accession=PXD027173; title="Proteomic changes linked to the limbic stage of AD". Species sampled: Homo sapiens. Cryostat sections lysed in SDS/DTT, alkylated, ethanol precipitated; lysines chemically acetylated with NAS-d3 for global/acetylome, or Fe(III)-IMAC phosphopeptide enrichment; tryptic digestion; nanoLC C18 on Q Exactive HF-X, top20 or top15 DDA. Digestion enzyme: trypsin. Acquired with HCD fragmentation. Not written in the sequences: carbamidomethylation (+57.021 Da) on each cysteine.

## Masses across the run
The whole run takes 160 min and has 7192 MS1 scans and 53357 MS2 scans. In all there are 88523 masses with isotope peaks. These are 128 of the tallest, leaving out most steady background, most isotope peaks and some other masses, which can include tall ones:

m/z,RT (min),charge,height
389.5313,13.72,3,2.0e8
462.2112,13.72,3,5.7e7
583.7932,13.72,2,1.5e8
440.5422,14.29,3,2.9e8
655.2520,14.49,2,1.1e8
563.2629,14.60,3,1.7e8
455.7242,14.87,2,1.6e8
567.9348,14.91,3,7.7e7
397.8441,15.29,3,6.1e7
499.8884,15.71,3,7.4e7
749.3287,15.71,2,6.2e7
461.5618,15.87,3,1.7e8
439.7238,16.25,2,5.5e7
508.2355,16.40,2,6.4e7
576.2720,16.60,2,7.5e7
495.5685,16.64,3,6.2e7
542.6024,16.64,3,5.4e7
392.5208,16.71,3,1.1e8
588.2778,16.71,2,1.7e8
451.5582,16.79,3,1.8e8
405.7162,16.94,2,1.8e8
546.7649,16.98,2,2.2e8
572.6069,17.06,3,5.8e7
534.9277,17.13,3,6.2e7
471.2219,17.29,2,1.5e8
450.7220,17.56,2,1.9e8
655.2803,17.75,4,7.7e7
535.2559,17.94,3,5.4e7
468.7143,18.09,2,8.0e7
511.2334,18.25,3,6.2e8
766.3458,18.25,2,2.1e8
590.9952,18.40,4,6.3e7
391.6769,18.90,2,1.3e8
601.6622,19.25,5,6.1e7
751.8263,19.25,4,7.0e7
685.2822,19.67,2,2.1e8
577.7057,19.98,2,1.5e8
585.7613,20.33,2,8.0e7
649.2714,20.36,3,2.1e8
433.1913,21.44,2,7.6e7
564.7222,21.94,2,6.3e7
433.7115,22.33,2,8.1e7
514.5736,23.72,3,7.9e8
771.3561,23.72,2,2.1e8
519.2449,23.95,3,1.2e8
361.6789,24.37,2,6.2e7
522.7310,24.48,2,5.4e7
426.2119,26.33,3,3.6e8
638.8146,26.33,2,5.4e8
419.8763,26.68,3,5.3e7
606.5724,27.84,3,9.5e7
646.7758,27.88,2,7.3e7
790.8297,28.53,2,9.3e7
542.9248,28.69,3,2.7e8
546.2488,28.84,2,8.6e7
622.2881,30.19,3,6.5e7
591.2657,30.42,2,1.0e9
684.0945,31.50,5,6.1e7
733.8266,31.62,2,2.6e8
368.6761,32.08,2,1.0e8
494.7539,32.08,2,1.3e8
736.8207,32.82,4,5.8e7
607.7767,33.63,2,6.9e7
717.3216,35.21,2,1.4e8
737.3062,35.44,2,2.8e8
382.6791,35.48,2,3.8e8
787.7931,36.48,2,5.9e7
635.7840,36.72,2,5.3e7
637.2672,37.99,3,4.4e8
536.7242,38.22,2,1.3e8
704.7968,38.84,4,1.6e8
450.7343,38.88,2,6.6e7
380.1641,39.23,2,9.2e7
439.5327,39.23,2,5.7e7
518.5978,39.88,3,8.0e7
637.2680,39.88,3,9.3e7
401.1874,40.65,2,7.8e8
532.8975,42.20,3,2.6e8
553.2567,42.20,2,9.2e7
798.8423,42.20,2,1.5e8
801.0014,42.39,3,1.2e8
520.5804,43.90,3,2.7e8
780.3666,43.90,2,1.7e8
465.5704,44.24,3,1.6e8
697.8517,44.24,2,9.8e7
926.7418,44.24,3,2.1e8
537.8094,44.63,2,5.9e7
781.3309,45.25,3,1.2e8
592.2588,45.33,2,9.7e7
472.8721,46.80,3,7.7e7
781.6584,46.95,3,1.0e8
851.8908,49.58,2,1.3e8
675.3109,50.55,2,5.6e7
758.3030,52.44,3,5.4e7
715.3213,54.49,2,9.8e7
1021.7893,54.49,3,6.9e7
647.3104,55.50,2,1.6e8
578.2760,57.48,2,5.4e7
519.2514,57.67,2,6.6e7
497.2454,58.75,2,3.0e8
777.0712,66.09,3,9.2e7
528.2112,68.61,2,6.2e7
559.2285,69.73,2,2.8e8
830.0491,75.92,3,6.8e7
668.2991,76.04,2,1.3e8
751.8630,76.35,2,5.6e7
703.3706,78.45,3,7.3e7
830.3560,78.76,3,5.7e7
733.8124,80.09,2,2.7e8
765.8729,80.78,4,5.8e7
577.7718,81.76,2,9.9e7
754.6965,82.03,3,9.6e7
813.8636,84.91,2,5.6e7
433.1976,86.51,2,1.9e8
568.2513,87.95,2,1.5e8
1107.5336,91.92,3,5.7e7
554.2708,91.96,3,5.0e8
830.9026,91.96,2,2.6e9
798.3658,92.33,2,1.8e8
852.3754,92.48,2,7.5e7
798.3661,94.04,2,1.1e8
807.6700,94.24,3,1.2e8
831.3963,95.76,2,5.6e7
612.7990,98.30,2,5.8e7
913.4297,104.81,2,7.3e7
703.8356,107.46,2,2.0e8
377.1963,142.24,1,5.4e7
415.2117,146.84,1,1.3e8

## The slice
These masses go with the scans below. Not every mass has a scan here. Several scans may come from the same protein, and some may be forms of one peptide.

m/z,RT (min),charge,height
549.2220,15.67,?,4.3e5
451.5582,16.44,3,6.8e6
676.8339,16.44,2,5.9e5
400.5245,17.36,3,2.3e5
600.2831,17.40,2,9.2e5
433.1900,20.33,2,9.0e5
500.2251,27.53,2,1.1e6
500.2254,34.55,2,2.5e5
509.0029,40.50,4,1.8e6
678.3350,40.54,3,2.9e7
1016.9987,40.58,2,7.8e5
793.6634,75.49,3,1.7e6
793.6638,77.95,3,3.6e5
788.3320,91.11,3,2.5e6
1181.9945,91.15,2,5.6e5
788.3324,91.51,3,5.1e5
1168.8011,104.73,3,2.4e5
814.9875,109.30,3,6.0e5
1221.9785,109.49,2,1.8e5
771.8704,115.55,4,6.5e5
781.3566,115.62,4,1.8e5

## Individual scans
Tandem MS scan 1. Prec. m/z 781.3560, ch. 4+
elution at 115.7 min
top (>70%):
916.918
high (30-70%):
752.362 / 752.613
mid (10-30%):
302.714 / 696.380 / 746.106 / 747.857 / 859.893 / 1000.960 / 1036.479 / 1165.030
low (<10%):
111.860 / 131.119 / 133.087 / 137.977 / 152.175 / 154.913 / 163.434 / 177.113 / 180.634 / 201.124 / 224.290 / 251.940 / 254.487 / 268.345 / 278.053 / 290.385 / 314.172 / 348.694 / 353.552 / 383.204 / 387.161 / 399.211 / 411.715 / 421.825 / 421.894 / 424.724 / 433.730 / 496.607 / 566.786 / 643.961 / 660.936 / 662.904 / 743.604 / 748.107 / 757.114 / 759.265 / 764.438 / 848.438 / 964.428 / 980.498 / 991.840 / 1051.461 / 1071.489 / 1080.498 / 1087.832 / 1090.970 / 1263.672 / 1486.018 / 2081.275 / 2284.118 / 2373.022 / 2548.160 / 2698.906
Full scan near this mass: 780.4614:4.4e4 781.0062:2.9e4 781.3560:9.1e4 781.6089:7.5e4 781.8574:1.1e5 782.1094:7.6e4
Best match: ATVVVEATEPEPSGS[Phospho]IANPAASTS[Phospho]PSLSHR
Probability: 20%
Competing matches: ATVVVEATEPEPS[Phospho]GSIANPAASTS[Phospho]PSLSHR (15%); AT[Phospho]VVVEATEPEPSGSIANPAASTS[Phospho]PSLSHR (15%); ATVVVEAT[Phospho]EPEPSGSIANPAASTS[Phospho]PSLSHR (5%)
Peak labels under the best match:
mz,ion
399.211,y(3)
696.380,y(6)
348.694,y(6)²⁺
964.428,y(8)
1051.461,y(9)
383.204,y(7)-H3PO4²⁺
433.730,y(8)-H3PO4²⁺

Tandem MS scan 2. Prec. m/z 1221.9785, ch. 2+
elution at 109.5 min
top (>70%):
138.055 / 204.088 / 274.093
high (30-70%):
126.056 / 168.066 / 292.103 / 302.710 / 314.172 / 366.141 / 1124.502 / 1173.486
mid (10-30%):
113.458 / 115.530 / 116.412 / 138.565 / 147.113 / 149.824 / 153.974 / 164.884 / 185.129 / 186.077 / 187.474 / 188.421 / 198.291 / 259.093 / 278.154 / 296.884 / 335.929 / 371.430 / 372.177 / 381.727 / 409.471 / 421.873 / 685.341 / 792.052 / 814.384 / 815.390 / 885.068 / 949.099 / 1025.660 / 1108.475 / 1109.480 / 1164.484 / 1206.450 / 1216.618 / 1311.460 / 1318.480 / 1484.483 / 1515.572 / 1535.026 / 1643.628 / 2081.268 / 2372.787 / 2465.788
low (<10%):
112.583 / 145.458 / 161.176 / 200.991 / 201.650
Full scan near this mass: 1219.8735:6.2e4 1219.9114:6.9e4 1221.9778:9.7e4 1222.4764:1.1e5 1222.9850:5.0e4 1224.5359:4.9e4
Best match: IAELEEEQS[Phospho]QGSTTNS[Phospho]DWMK
Probability: 70%
Competing matches: IAELEEEQS[Phospho]QGSTT[Phospho]NSDWMK (10%); IAELEEEQS[Phospho]QGST[Phospho]TNSDWMK (5%)
Peak labels under the best match:
mz,ion
147.113,y(1)
278.154,y(2)
1206.450,y(10)
185.129,b(2)
314.172,b(3)
685.341,b(6)
814.384,b(7)
1108.475,y(10)-H3PO4
1484.483,y(12)-NH3
1109.480,y(10)-H3PO4 13C

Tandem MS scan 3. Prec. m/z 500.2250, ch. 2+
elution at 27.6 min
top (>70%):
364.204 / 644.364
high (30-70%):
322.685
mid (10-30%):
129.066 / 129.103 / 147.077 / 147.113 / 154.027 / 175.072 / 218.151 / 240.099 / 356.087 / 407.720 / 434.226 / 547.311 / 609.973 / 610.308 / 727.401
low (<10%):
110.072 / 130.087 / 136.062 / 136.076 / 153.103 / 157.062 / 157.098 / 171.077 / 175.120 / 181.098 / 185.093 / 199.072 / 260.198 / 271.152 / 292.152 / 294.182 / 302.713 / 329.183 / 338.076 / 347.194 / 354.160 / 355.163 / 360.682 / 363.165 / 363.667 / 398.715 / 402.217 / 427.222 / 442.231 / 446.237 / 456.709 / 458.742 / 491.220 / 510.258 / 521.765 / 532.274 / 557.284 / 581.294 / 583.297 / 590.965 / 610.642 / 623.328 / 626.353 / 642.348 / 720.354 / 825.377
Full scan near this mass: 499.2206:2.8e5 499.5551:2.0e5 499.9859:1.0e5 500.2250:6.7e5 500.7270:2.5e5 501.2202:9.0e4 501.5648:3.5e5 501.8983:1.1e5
Best match: SST[Phospho]PLSEAK
Probability: 99%
Peak labels:
mz,ion
147.113,y(1)
218.151,y(2)
347.194,y(3)
434.226,y(4)
547.311,y(5)
644.364,y(6)
322.685,y(6)²⁺
825.377,y(7)
456.709,y(8)²⁺
175.072,b(2)
356.087,b(3)
129.103,y(1)-H2O
130.087,y(1)-NH3
329.183,y(3)-H2O
626.353,y(6)-H2O
727.401,y(7)-H3PO4
364.204,y(7)-H3PO4²⁺
407.720,y(8)-H3PO4²⁺
157.062,b(2)-H2O
338.076,b(3)-H2O
355.163,b(4)-H3PO4
147.077,a(2)
491.220,prec-H2O²⁺
427.222,int PLSE

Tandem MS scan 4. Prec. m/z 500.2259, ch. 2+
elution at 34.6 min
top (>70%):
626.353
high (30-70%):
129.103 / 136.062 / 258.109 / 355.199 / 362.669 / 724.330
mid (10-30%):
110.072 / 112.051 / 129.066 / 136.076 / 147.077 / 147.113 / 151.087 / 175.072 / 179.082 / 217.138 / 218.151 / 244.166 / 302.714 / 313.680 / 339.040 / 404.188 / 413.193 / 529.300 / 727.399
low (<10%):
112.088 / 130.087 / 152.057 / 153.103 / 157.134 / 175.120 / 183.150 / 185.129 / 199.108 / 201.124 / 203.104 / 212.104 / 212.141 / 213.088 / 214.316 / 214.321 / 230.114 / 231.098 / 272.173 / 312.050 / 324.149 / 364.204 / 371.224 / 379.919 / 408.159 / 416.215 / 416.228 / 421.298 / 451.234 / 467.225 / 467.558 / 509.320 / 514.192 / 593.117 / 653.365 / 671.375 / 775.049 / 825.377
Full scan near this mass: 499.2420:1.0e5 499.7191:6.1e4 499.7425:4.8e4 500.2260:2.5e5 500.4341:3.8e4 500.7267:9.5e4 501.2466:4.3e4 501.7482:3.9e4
The same precursor as scan 3, but 7 min later. A modification may sit on another residue here, which would move the fragments between the two sites. Shared peaks include scan 3's b(2), y(1), y(2) and y(7).
Best match: SSTPLS[Phospho]EAK
Probability: 99%
Peak labels:
mz,ion
147.113,y(1)
218.151,y(2)
514.192,y(4)
724.330,y(6)
362.669,y(6)²⁺
825.377,y(7)
413.193,y(7)²⁺
175.072,b(2)
129.103,y(1)-H2O
130.087,y(1)-NH3
201.124,y(2)-NH3
416.215,y(4)-H3PO4
529.300,y(5)-H3PO4
626.353,y(6)-H3PO4
313.680,y(6)-H3PO4²⁺
727.399,y(7)-H3PO4
364.204,y(7)-H3PO4²⁺
404.188,y(7)-H2O²⁺
258.109,b(3)-H2O
147.077,a(2)
451.234,prec-H3PO4²⁺
199.108,int TP

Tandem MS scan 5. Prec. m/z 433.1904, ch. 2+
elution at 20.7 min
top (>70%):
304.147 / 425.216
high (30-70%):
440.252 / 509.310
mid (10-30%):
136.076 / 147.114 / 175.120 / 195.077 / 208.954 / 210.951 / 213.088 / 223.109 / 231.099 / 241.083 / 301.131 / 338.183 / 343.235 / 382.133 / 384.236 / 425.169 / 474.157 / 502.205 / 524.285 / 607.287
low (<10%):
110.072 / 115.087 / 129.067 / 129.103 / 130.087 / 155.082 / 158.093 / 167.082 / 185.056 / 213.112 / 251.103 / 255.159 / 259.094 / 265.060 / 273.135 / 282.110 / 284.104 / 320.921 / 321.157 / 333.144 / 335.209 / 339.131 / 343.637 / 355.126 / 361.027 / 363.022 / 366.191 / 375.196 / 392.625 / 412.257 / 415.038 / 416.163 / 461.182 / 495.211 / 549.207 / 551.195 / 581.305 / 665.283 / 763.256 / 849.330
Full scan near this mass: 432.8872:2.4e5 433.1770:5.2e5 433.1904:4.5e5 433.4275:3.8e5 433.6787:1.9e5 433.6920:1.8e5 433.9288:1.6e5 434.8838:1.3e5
Best match: EEPS[Phospho]PVK
Probability: 99%
Peak labels:
mz,ion
147.114,y(1)
343.235,y(3)
607.287,y(5)
304.147,y(5)²⁺
259.094,b(2)
129.103,y(1)-H2O
130.087,y(1)-NH3
412.257,y(4)-H3PO4
509.310,y(5)-H3PO4
255.159,y(5)-H3PO4²⁺
241.083,b(2)-H2O
425.169,b(4)-H3PO4
231.099,a(2)
461.182,int PS[Phospho]PV

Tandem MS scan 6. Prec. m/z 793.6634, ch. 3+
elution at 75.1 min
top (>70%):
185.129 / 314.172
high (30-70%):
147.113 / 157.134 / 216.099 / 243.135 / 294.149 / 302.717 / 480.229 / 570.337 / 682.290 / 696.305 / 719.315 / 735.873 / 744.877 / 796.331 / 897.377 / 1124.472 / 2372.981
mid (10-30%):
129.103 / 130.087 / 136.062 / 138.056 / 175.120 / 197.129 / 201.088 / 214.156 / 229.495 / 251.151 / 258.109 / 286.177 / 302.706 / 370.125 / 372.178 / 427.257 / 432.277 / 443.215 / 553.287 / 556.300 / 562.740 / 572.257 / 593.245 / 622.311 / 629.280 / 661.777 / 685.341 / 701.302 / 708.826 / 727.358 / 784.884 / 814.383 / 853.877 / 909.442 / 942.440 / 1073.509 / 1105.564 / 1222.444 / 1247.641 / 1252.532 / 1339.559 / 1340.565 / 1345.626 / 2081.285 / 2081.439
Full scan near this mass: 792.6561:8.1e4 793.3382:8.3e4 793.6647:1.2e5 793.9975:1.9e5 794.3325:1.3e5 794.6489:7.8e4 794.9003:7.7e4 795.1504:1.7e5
Best match: IAELEEEQSQGS[Phospho]TTNSDWM[Oxidation]K
Probability: 85%
Competing matches: IAELEEEQSQGST[Phospho]TNSDWM[Oxidation]K (10%)
Peak labels under the best match:
mz,ion
147.113,y(1)
294.149,y(2)
480.229,y(3)
682.290,y(5)
796.331,y(6)
897.377,y(7)
1222.444,y(10)
185.129,b(2)
314.172,b(3)
427.257,b(4)
556.300,b(5)
685.341,b(6)
814.383,b(7)
942.440,b(8)
129.103,y(1)-H2O
130.087,y(1)-NH3
1124.472,y(10)-H3PO4
562.740,y(10)-H3PO4²⁺
1252.532,y(11)-H3PO4
1339.559,y(12)-H3PO4
157.134,a(2)
286.177,a(3)
201.088,int AE
216.099,int QS
243.135,int EL
258.109,int EQ
372.178,int ELE
443.215,int AELE
1340.565,y(12)-H3PO4 13C

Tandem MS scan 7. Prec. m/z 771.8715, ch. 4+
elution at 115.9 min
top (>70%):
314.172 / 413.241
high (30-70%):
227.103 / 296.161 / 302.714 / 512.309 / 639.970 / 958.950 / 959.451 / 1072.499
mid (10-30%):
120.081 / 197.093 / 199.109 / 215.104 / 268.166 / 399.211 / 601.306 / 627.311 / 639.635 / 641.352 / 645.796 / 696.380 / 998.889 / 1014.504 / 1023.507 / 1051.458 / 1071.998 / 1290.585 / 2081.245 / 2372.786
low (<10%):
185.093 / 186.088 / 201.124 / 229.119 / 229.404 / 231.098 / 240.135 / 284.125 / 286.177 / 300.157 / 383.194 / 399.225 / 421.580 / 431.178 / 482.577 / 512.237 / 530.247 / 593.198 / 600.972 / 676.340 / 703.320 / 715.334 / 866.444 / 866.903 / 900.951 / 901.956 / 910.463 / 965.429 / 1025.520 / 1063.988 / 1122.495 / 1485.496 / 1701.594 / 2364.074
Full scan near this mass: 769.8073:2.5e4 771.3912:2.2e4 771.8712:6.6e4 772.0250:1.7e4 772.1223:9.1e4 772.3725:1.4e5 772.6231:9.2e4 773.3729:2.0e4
Best match: [Acetyl]-ATVVVEATEPEPSGSIANPAASTS[Phospho]PSLSHR
Probability: 75%
Competing matches: [Acetyl]-ATVVVEATEPEPSGSIANPAAST[Phospho]SPSLSHR (20%); [Acetyl]-ATVVVEATEPEPSGSIANPAAS[Phospho]TSPSLSHR (5%)
Peak labels under the best match:
mz,ion
399.211,y(3)
696.380,y(6)
1051.458,y(9)
1122.495,y(10)
1290.585,y(12)
645.796,y(12)²⁺
866.903,y(17)²⁺
958.950,y(19)²⁺
639.635,y(19)³⁺
1071.998,y(21)²⁺
215.104,b(2)
314.172,b(3)
413.241,b(4)
512.309,b(5)
641.352,b(6)
866.444,y(8)-H3PO4
197.093,b(2)-H2O
296.161,b(3)-H2O
286.177,a(3)
185.093,int PS
186.088,int AN
199.109,int EP-CO
201.124,int TV
227.103,int EP
229.119,int VE
231.098,int TE
240.135,int PAA
300.157,int VEA
399.225,int VVEA
431.178,int EATE
639.970,y(19)³⁺ 13C
959.451,y(19)²⁺ 13C

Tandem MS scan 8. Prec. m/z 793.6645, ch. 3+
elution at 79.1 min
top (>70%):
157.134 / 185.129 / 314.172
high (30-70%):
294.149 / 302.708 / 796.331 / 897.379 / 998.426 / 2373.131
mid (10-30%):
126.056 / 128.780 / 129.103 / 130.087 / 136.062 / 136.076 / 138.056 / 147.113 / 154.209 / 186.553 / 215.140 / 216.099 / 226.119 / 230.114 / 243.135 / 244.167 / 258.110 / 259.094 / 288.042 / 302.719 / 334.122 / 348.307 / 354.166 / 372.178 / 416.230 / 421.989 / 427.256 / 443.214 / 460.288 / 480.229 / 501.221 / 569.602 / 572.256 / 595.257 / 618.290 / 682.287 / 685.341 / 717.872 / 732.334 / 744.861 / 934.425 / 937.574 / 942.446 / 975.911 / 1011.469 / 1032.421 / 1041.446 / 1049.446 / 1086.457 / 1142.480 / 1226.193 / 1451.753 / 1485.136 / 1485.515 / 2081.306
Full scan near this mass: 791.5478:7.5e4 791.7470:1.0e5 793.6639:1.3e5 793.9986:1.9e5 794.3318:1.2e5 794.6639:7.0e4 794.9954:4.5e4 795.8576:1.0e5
The same precursor as scan 6, but 4 min later. A modification may sit on another residue here, which would move the fragments between the two sites. The peaks in common include scan 6's b(6), b(8), y(1), y(2), y(3), y(5), y(6) and y(7).
Best match: IAELEEEQS[Phospho]QGSTTNSDWM[Oxidation]K
Probability: 95%
Peak labels:
mz,ion
147.113,y(1)
294.149,y(2)
480.229,y(3)
595.257,y(4)
682.287,y(5)
796.331,y(6)
897.379,y(7)
998.426,y(8)
1142.480,y(10)
185.129,b(2)
314.172,b(3)
427.256,b(4)
685.341,b(6)
942.446,b(8)
129.103,y(1)-H2O
130.087,y(1)-NH3
416.230,y(3)-CH4SO
618.290,y(5)-CH4SO
732.334,y(6)-CH4SO
934.425,y(8)-CH4SO
1011.469,b(9)-H3PO4
157.134,a(2)
215.140,int EL-CO
216.099,int TN
230.114,int EQ-CO
243.135,int EL
258.110,int EQ
259.094,int EE
334.122,int WM[Oxidation]
354.166,int ELE-H2O
372.178,int ELE
443.214,int AELE
501.221,int ELEE

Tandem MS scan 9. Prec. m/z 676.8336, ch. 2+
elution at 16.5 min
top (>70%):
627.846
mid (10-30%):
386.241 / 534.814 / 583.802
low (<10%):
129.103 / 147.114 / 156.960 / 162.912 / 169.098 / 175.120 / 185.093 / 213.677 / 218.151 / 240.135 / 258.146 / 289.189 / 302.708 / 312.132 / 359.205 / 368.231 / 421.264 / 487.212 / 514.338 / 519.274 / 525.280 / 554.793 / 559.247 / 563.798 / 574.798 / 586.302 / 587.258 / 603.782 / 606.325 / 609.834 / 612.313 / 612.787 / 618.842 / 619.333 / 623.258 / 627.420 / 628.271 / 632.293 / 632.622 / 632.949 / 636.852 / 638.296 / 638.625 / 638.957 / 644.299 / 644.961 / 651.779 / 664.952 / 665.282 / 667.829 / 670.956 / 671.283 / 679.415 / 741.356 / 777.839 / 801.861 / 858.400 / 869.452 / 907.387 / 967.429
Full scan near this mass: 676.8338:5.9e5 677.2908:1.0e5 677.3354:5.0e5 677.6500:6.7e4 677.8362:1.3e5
Best match: ADSRES[Phospho]LKPAAK
Probability: 90%
Competing matches: ADS[Phospho]RESLKPAAK (5%)
Peak labels under the best match:
mz,ion
147.114,y(1)
218.151,y(2)
289.189,y(3)
386.241,y(4)
514.338,y(5)
627.420,y(6)
583.802,y(10)²⁺
559.247,b(5)
967.429,b(8)
603.782,b(11)²⁺
129.103,y(1)-H2O
368.231,y(4)-H2O
534.814,y(10)-H3PO4²⁺
574.798,y(10)-H2O²⁺
628.271,b(6)-H3PO4
741.356,b(7)-H3PO4
869.452,b(8)-H3PO4
519.274,b(10)-H3PO4²⁺
554.793,b(11)-H3PO4²⁺
627.846,prec-H3PO4²⁺
667.829,prec-H2O²⁺
169.098,int PA
240.135,int PAA

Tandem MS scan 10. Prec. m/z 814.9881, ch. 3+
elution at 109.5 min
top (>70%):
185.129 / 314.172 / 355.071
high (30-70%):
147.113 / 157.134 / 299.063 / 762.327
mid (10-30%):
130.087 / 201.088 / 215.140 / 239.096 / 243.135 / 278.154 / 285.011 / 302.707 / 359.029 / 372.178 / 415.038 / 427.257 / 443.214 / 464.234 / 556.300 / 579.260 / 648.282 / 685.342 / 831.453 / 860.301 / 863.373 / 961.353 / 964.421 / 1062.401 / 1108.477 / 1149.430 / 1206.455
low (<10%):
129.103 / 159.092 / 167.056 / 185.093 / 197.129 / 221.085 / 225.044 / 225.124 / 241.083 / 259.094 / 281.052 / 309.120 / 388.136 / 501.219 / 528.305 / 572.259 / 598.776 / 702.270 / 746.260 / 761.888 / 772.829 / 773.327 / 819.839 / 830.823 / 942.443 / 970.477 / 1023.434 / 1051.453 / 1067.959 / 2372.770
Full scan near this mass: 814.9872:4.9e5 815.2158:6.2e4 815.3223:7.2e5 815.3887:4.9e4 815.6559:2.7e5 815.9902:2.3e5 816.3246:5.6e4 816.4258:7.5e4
Compared with scan 8, this peptide measures about 63.97 Da heavier. The peaks in common include scan 8's b(2), b(3), b(4), b(6), b(8) and y(1). Moved by the same mass: scan 8's y(5) to 746.260, y(6) to 860.301, y(7) to 961.353, y(8) to 1062.401, y(10) to 1206.455.
Best match: IAELEEEQS[Phospho]QGSTTNS[Phospho]DWMK
Probability: 99%
Peak labels:
mz,ion
147.113,y(1)
278.154,y(2)
464.234,y(3)
579.260,y(4)
746.260,y(5)
860.301,y(6)
961.353,y(7)
1062.401,y(8)
1149.430,y(9)
1206.455,y(10)
185.129,b(2)
314.172,b(3)
427.257,b(4)
556.300,b(5)
685.342,b(6)
942.443,b(8)
129.103,y(1)-H2O
130.087,y(1)-NH3
648.282,y(5)-H3PO4
762.327,y(6)-H3PO4
863.373,y(7)-H3PO4
964.421,y(8)-H3PO4
1051.453,y(9)-H3PO4
1108.477,y(10)-H3PO4
702.270,y(12)-H3PO4²⁺
830.823,y(14)-H3PO4²⁺
157.134,a(2)
528.305,a(5)
201.088,int AE
215.140,int EL-CO
225.124,int EL-H2O
241.083,int EE-H2O
243.135,int EL
259.094,int EE
372.178,int ELE
388.136,int EEE
443.214,int AELE
501.219,int ELEE
159.092,W immonium

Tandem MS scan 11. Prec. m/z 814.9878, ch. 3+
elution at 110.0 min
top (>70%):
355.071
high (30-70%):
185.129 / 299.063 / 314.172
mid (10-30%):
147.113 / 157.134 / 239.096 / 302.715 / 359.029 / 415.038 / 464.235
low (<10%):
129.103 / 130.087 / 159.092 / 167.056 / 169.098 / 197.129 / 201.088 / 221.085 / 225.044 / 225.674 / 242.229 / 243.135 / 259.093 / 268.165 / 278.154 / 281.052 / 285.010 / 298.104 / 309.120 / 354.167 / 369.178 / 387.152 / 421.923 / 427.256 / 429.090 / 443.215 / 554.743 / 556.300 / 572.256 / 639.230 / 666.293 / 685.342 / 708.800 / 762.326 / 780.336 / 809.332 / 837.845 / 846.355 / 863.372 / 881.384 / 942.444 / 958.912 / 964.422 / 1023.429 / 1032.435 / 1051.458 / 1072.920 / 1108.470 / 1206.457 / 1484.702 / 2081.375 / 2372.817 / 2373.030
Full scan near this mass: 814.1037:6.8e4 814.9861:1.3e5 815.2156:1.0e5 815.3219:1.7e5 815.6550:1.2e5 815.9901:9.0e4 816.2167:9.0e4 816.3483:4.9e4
Same precursor as scan 10. A modification may sit on another residue here, which would move the fragments between the two sites. The peaks in common include that scan's b(4), b(5), b(6), b(8), y(1), y(2), y(3) and y(10).
Best match: IAELEEEQS[Phospho]QGS[Phospho]TTNSDWMK
Probability: 60%
Competing matches: IAELEEEQS[Phospho]QGST[Phospho]TNSDWMK (35%)
Peak labels under the best match:
mz,ion
147.113,y(1)
278.154,y(2)
464.235,y(3)
666.293,y(5)
780.336,y(6)
881.384,y(7)
1206.457,y(10)
185.129,b(2)
314.172,b(3)
427.256,b(4)
556.300,b(5)
685.342,b(6)
942.444,b(8)
129.103,y(1)-H2O
130.087,y(1)-NH3
762.326,y(6)-H2O
863.372,y(7)-H2O
964.422,y(8)-H2O
1051.458,y(9)-H3PO4
1108.470,y(10)-H3PO4
554.743,y(10)-H3PO4²⁺
157.134,a(2)
387.152,int EEQ
443.215,int AELE
159.092,W immonium

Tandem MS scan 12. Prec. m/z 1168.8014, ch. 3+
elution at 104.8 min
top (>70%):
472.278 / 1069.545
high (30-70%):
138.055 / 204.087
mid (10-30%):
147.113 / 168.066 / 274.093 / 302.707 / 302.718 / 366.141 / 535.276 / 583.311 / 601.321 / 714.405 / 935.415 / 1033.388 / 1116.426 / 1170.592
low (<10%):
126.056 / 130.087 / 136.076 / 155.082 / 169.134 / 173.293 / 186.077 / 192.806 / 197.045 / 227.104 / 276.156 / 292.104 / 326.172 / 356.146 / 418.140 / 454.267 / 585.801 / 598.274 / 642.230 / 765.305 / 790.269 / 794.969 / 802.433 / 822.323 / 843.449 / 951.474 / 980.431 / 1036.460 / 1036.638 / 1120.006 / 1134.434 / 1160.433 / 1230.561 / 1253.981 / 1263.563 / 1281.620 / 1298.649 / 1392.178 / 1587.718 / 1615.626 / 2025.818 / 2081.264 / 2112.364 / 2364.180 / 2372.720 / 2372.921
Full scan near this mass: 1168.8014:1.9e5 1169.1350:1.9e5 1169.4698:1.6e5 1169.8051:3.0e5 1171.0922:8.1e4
Best match: GPAES[Phospho]PDEGITTT[Phospho]EGEGECEQTPEELEPVEK
Probability: 65%
Competing matches: GPAES[Phospho]PDEGITT[Phospho]TEGEGECEQTPEELEPVEK (30%)
Peak labels under the best match:
mz,ion
147.113,y(1)
276.156,y(2)
472.278,y(4)
601.321,y(5)
714.405,y(6)
843.449,y(7)
1069.545,y(9)
535.276,y(9)²⁺
1170.592,y(10)
585.801,y(10)²⁺
1298.649,y(11)
1587.718,y(13)
980.431,y(17)²⁺
155.082,b(2)
1033.388,b(10)
1134.434,b(11)
130.087,y(1)-NH3
454.267,y(4)-H2O
583.311,y(5)-H2O
1281.620,y(11)-NH3
765.305,b(8)-H3PO4
822.323,b(9)-H3PO4
935.415,b(10)-H3PO4
1036.460,b(11)-H3PO4
1116.426,b(11)-H2O
227.104,int PE
326.172,int EPV
356.146,int PEE
418.140,int CEQ
598.274,int PEELE

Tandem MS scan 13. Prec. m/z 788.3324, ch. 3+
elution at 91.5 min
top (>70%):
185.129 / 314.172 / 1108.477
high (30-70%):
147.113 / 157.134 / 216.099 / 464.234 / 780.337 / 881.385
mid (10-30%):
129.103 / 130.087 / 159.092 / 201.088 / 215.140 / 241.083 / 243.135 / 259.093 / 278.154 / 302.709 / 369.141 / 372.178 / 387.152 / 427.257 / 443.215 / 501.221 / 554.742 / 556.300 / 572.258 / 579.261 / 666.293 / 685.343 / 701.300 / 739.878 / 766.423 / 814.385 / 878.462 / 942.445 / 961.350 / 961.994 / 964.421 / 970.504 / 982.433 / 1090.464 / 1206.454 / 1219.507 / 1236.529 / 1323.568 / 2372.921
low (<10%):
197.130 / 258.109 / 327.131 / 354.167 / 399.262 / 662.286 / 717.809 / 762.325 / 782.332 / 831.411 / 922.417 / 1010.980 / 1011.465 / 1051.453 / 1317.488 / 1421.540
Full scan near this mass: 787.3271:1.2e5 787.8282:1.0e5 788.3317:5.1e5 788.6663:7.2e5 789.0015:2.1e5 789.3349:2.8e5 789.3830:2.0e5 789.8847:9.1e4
Against scan 10, the neutral mass is about 79.97 Da lighter. Shared peaks include scan 10's b(5), b(6), b(8), y(1), y(2), y(3), y(4) and y(10). Moved by the same mass: that scan's y(5) to 666.293, y(6) to 780.337, y(7) to 881.385, y(8) to 982.433.
Best match: IAELEEEQSQGS[Phospho]TTNSDWMK
Probability: 98%
Peak labels:
mz,ion
147.113,y(1)
278.154,y(2)
464.234,y(3)
579.261,y(4)
666.293,y(5)
780.337,y(6)
881.385,y(7)
982.433,y(8)
1206.454,y(10)
1421.540,y(12)
185.129,b(2)
314.172,b(3)
427.257,b(4)
556.300,b(5)
685.343,b(6)
814.385,b(7)
942.445,b(8)
129.103,y(1)-H2O
130.087,y(1)-NH3
762.325,y(6)-H2O
964.421,y(8)-H2O
1051.453,y(9)-H3PO4
1108.477,y(10)-H3PO4
554.742,y(10)-H3PO4²⁺
1236.529,y(11)-H3PO4
1317.488,y(11)-NH3
1323.568,y(12)-H3PO4
662.286,y(12)-H3PO4²⁺
1011.465,b(9)-H2O
157.134,a(2)
399.262,a(4)
782.332,prec-H2O³⁺
201.088,int AE
215.140,int EL-CO
216.099,int QS
241.083,int EE-H2O
243.135,int EL
258.109,int EQ
259.093,int EE
354.167,int ELE-H2O
369.141,int EEQ-H2O
372.178,int ELE
387.152,int EEQ
443.215,int AELE
501.221,int ELEE
159.092,W immonium

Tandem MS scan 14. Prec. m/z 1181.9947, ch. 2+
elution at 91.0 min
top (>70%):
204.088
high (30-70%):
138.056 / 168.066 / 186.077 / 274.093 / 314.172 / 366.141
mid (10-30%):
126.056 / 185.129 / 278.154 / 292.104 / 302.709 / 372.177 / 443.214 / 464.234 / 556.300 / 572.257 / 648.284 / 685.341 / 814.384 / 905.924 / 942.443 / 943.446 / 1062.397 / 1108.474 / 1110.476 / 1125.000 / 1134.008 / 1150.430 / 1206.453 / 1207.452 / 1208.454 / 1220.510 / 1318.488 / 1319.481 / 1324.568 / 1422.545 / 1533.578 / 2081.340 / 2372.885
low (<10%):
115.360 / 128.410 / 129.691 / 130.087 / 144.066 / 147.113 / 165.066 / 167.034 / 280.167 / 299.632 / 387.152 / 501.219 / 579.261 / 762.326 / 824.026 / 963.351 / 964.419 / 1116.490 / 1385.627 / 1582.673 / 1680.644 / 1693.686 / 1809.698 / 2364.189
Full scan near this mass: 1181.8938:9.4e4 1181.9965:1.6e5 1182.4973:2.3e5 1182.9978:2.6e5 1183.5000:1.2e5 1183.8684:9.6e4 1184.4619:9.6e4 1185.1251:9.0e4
Same neutral mass as scan 13, in a different charge state. A modification may sit on another residue here, which would move the fragments between the two sites. The peaks in common include that scan's b(6), b(7), b(8), y(1), y(2), y(3), y(4) and y(10).
Best match: IAELEEEQSQGSTTNS[Phospho]DWMK
Probability: 98%
Peak labels:
mz,ion
147.113,y(1)
278.154,y(2)
464.234,y(3)
579.261,y(4)
1062.397,y(8)
1206.453,y(10)
185.129,b(2)
314.172,b(3)
556.300,b(5)
685.341,b(6)
814.384,b(7)
942.443,b(8)
130.087,y(1)-NH3
648.284,y(5)-H3PO4
762.326,y(6)-H3PO4
964.419,y(8)-H3PO4
1108.474,y(10)-H3PO4
372.177,int ELE
387.152,int EEQ
443.214,int AELE
501.219,int ELEE
943.446,b(8) 13C
1207.452,y(10) 13C
1208.454,y(10) 13C2

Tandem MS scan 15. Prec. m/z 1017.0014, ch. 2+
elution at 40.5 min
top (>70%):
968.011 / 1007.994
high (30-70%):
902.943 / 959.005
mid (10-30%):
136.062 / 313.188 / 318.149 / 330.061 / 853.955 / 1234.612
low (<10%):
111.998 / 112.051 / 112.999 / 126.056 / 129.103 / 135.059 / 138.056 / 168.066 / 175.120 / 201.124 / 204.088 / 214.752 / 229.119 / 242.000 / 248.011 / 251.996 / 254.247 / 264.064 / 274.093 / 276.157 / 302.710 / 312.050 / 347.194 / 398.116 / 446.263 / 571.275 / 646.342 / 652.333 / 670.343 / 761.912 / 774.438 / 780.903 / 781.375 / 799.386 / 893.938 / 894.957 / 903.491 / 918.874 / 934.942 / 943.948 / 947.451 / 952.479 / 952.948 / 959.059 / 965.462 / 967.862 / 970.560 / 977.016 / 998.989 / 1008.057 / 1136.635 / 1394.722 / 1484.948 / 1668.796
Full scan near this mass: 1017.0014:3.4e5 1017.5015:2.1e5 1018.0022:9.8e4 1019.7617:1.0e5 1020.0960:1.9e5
Best match: EVPSKEEPS[Phospho]PVKAEVAEK
Probability: 99%
Peak labels:
mz,ion
276.157,y(2)
347.194,y(3)
446.263,y(4)
646.342,y(6)
774.438,y(7)
970.560,y(9)
1234.612,y(11)
902.943,y(16)²⁺
952.479,y(17)²⁺
229.119,b(2)
670.343,b(6)
799.386,b(7)
943.948,b(17)²⁺
129.103,y(1)-H2O
1136.635,y(11)-H3PO4
1394.722,y(13)-H3PO4
761.912,y(14)-H3PO4²⁺
853.955,y(16)-H3PO4²⁺
893.938,y(16)-H2O²⁺
903.491,y(17)-H3PO4²⁺
652.333,b(6)-H2O
781.375,b(7)-H2O
965.462,b(9)-H3PO4
1668.796,b(15)-H2O
894.957,b(17)-H3PO4²⁺
934.942,b(17)-H2O²⁺
201.124,a(2)
968.011,prec-H3PO4²⁺
1007.994,prec-H2O²⁺
313.188,int PSK
571.275,int PSKEE

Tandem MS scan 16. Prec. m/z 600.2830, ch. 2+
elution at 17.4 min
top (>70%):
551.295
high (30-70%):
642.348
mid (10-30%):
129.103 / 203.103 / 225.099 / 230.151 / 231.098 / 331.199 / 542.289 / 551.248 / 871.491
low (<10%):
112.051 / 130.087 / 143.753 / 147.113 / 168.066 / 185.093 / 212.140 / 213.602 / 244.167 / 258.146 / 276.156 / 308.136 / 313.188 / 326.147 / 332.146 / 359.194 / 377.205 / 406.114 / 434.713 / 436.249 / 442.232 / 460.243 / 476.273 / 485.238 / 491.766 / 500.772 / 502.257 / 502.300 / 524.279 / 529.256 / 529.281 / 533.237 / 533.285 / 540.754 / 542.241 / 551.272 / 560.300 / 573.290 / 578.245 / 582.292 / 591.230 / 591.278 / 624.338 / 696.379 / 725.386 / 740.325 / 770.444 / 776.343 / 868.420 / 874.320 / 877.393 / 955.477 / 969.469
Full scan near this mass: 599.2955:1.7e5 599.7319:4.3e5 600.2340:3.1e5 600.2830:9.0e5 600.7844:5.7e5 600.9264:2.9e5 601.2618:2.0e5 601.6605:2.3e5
Best match: TETKPS[Phospho]VTEK
Probability: 99%
Peak labels:
mz,ion
147.113,y(1)
276.156,y(2)
377.205,y(3)
476.273,y(4)
740.325,y(6)
868.420,y(7)
434.713,y(7)²⁺
969.469,y(8)
485.238,y(8)²⁺
231.098,b(2)
332.146,b(3)
460.243,b(4)
129.103,y(1)-H2O
130.087,y(1)-NH3
258.146,y(2)-H2O
359.194,y(3)-H2O
642.348,y(6)-H3PO4
770.444,y(7)-H3PO4
871.491,y(8)-H3PO4
436.249,y(8)-H3PO4²⁺
500.772,y(9)-H3PO4²⁺
540.754,y(9)-H2O²⁺
442.232,b(4)-H2O
725.386,b(7)-H3PO4
955.477,b(9)-H3PO4
203.103,a(2)
551.295,prec-H3PO4²⁺
591.278,prec-H2O²⁺
212.140,int TK-H2O
230.151,int TK

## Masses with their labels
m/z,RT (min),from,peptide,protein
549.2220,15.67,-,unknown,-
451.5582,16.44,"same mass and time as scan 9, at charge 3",ADSRES[Phospho]LKPAAK (site uncertain),MAP1B
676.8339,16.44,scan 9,ADSRES[Phospho]LKPAAK (site uncertain),MAP1B
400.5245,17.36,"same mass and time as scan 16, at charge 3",TETKPS[Phospho]VTEK,MAP1B
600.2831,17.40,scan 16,TETKPS[Phospho]VTEK,MAP1B
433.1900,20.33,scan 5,EEPS[Phospho]PVK,MAP1B
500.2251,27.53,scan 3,SST[Phospho]PLSEAK,MAP1B
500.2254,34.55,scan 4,SSTPLS[Phospho]EAK,MAP1B
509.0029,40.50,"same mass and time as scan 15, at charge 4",EVPSKEEPS[Phospho]PVKAEVAEK,MAP1B
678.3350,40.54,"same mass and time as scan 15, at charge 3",EVPSKEEPS[Phospho]PVKAEVAEK,MAP1B
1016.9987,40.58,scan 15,EVPSKEEPS[Phospho]PVKAEVAEK,MAP1B
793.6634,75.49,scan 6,IAELEEEQSQGS[Phospho]TTNSDWM[Oxidation]K (site uncertain),MAP1B
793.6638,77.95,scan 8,IAELEEEQS[Phospho]QGSTTNSDWM[Oxidation]K,MAP1B
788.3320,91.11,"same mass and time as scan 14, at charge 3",IAELEEEQSQGSTTNS[Phospho]DWMK,MAP1B
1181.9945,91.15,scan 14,IAELEEEQSQGSTTNS[Phospho]DWMK,MAP1B
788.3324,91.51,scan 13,IAELEEEQSQGS[Phospho]TTNSDWMK,MAP1B
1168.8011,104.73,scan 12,GPAES[Phospho]PDEGITTT[Phospho]EGEGECEQTPEELEPVEK (site uncertain),MAP1B
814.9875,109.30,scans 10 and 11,IAELEEEQS[Phospho]QGSTTNS[Phospho]DWMK,MAP1B
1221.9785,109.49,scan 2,IAELEEEQS[Phospho]QGSTTNS[Phospho]DWMK (site uncertain),MAP1B
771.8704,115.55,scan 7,[Acetyl]-ATVVVEATEPEPSGSIANPAASTS[Phospho]PSLSHR (site uncertain),MAP1B
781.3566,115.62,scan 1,ATVVVEATEPEPSGS[Phospho]IANPAASTS[Phospho]PSLSHR (only a guess),"MAP1B, if the peptide is right"

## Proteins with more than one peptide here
- Scans 2, 3, 4, 5, 6, 7, 8, 9, 10, 11, 12, 13, 14, 15 and 16: 8 peptides of Microtubule-associated protein 1B (MAP1B, P46821). These scans cover residues 2-31, 328-347, 539-550, 596-623, 742-750 and 887-917 of its 2468 residues. Scan 1 may belong here too.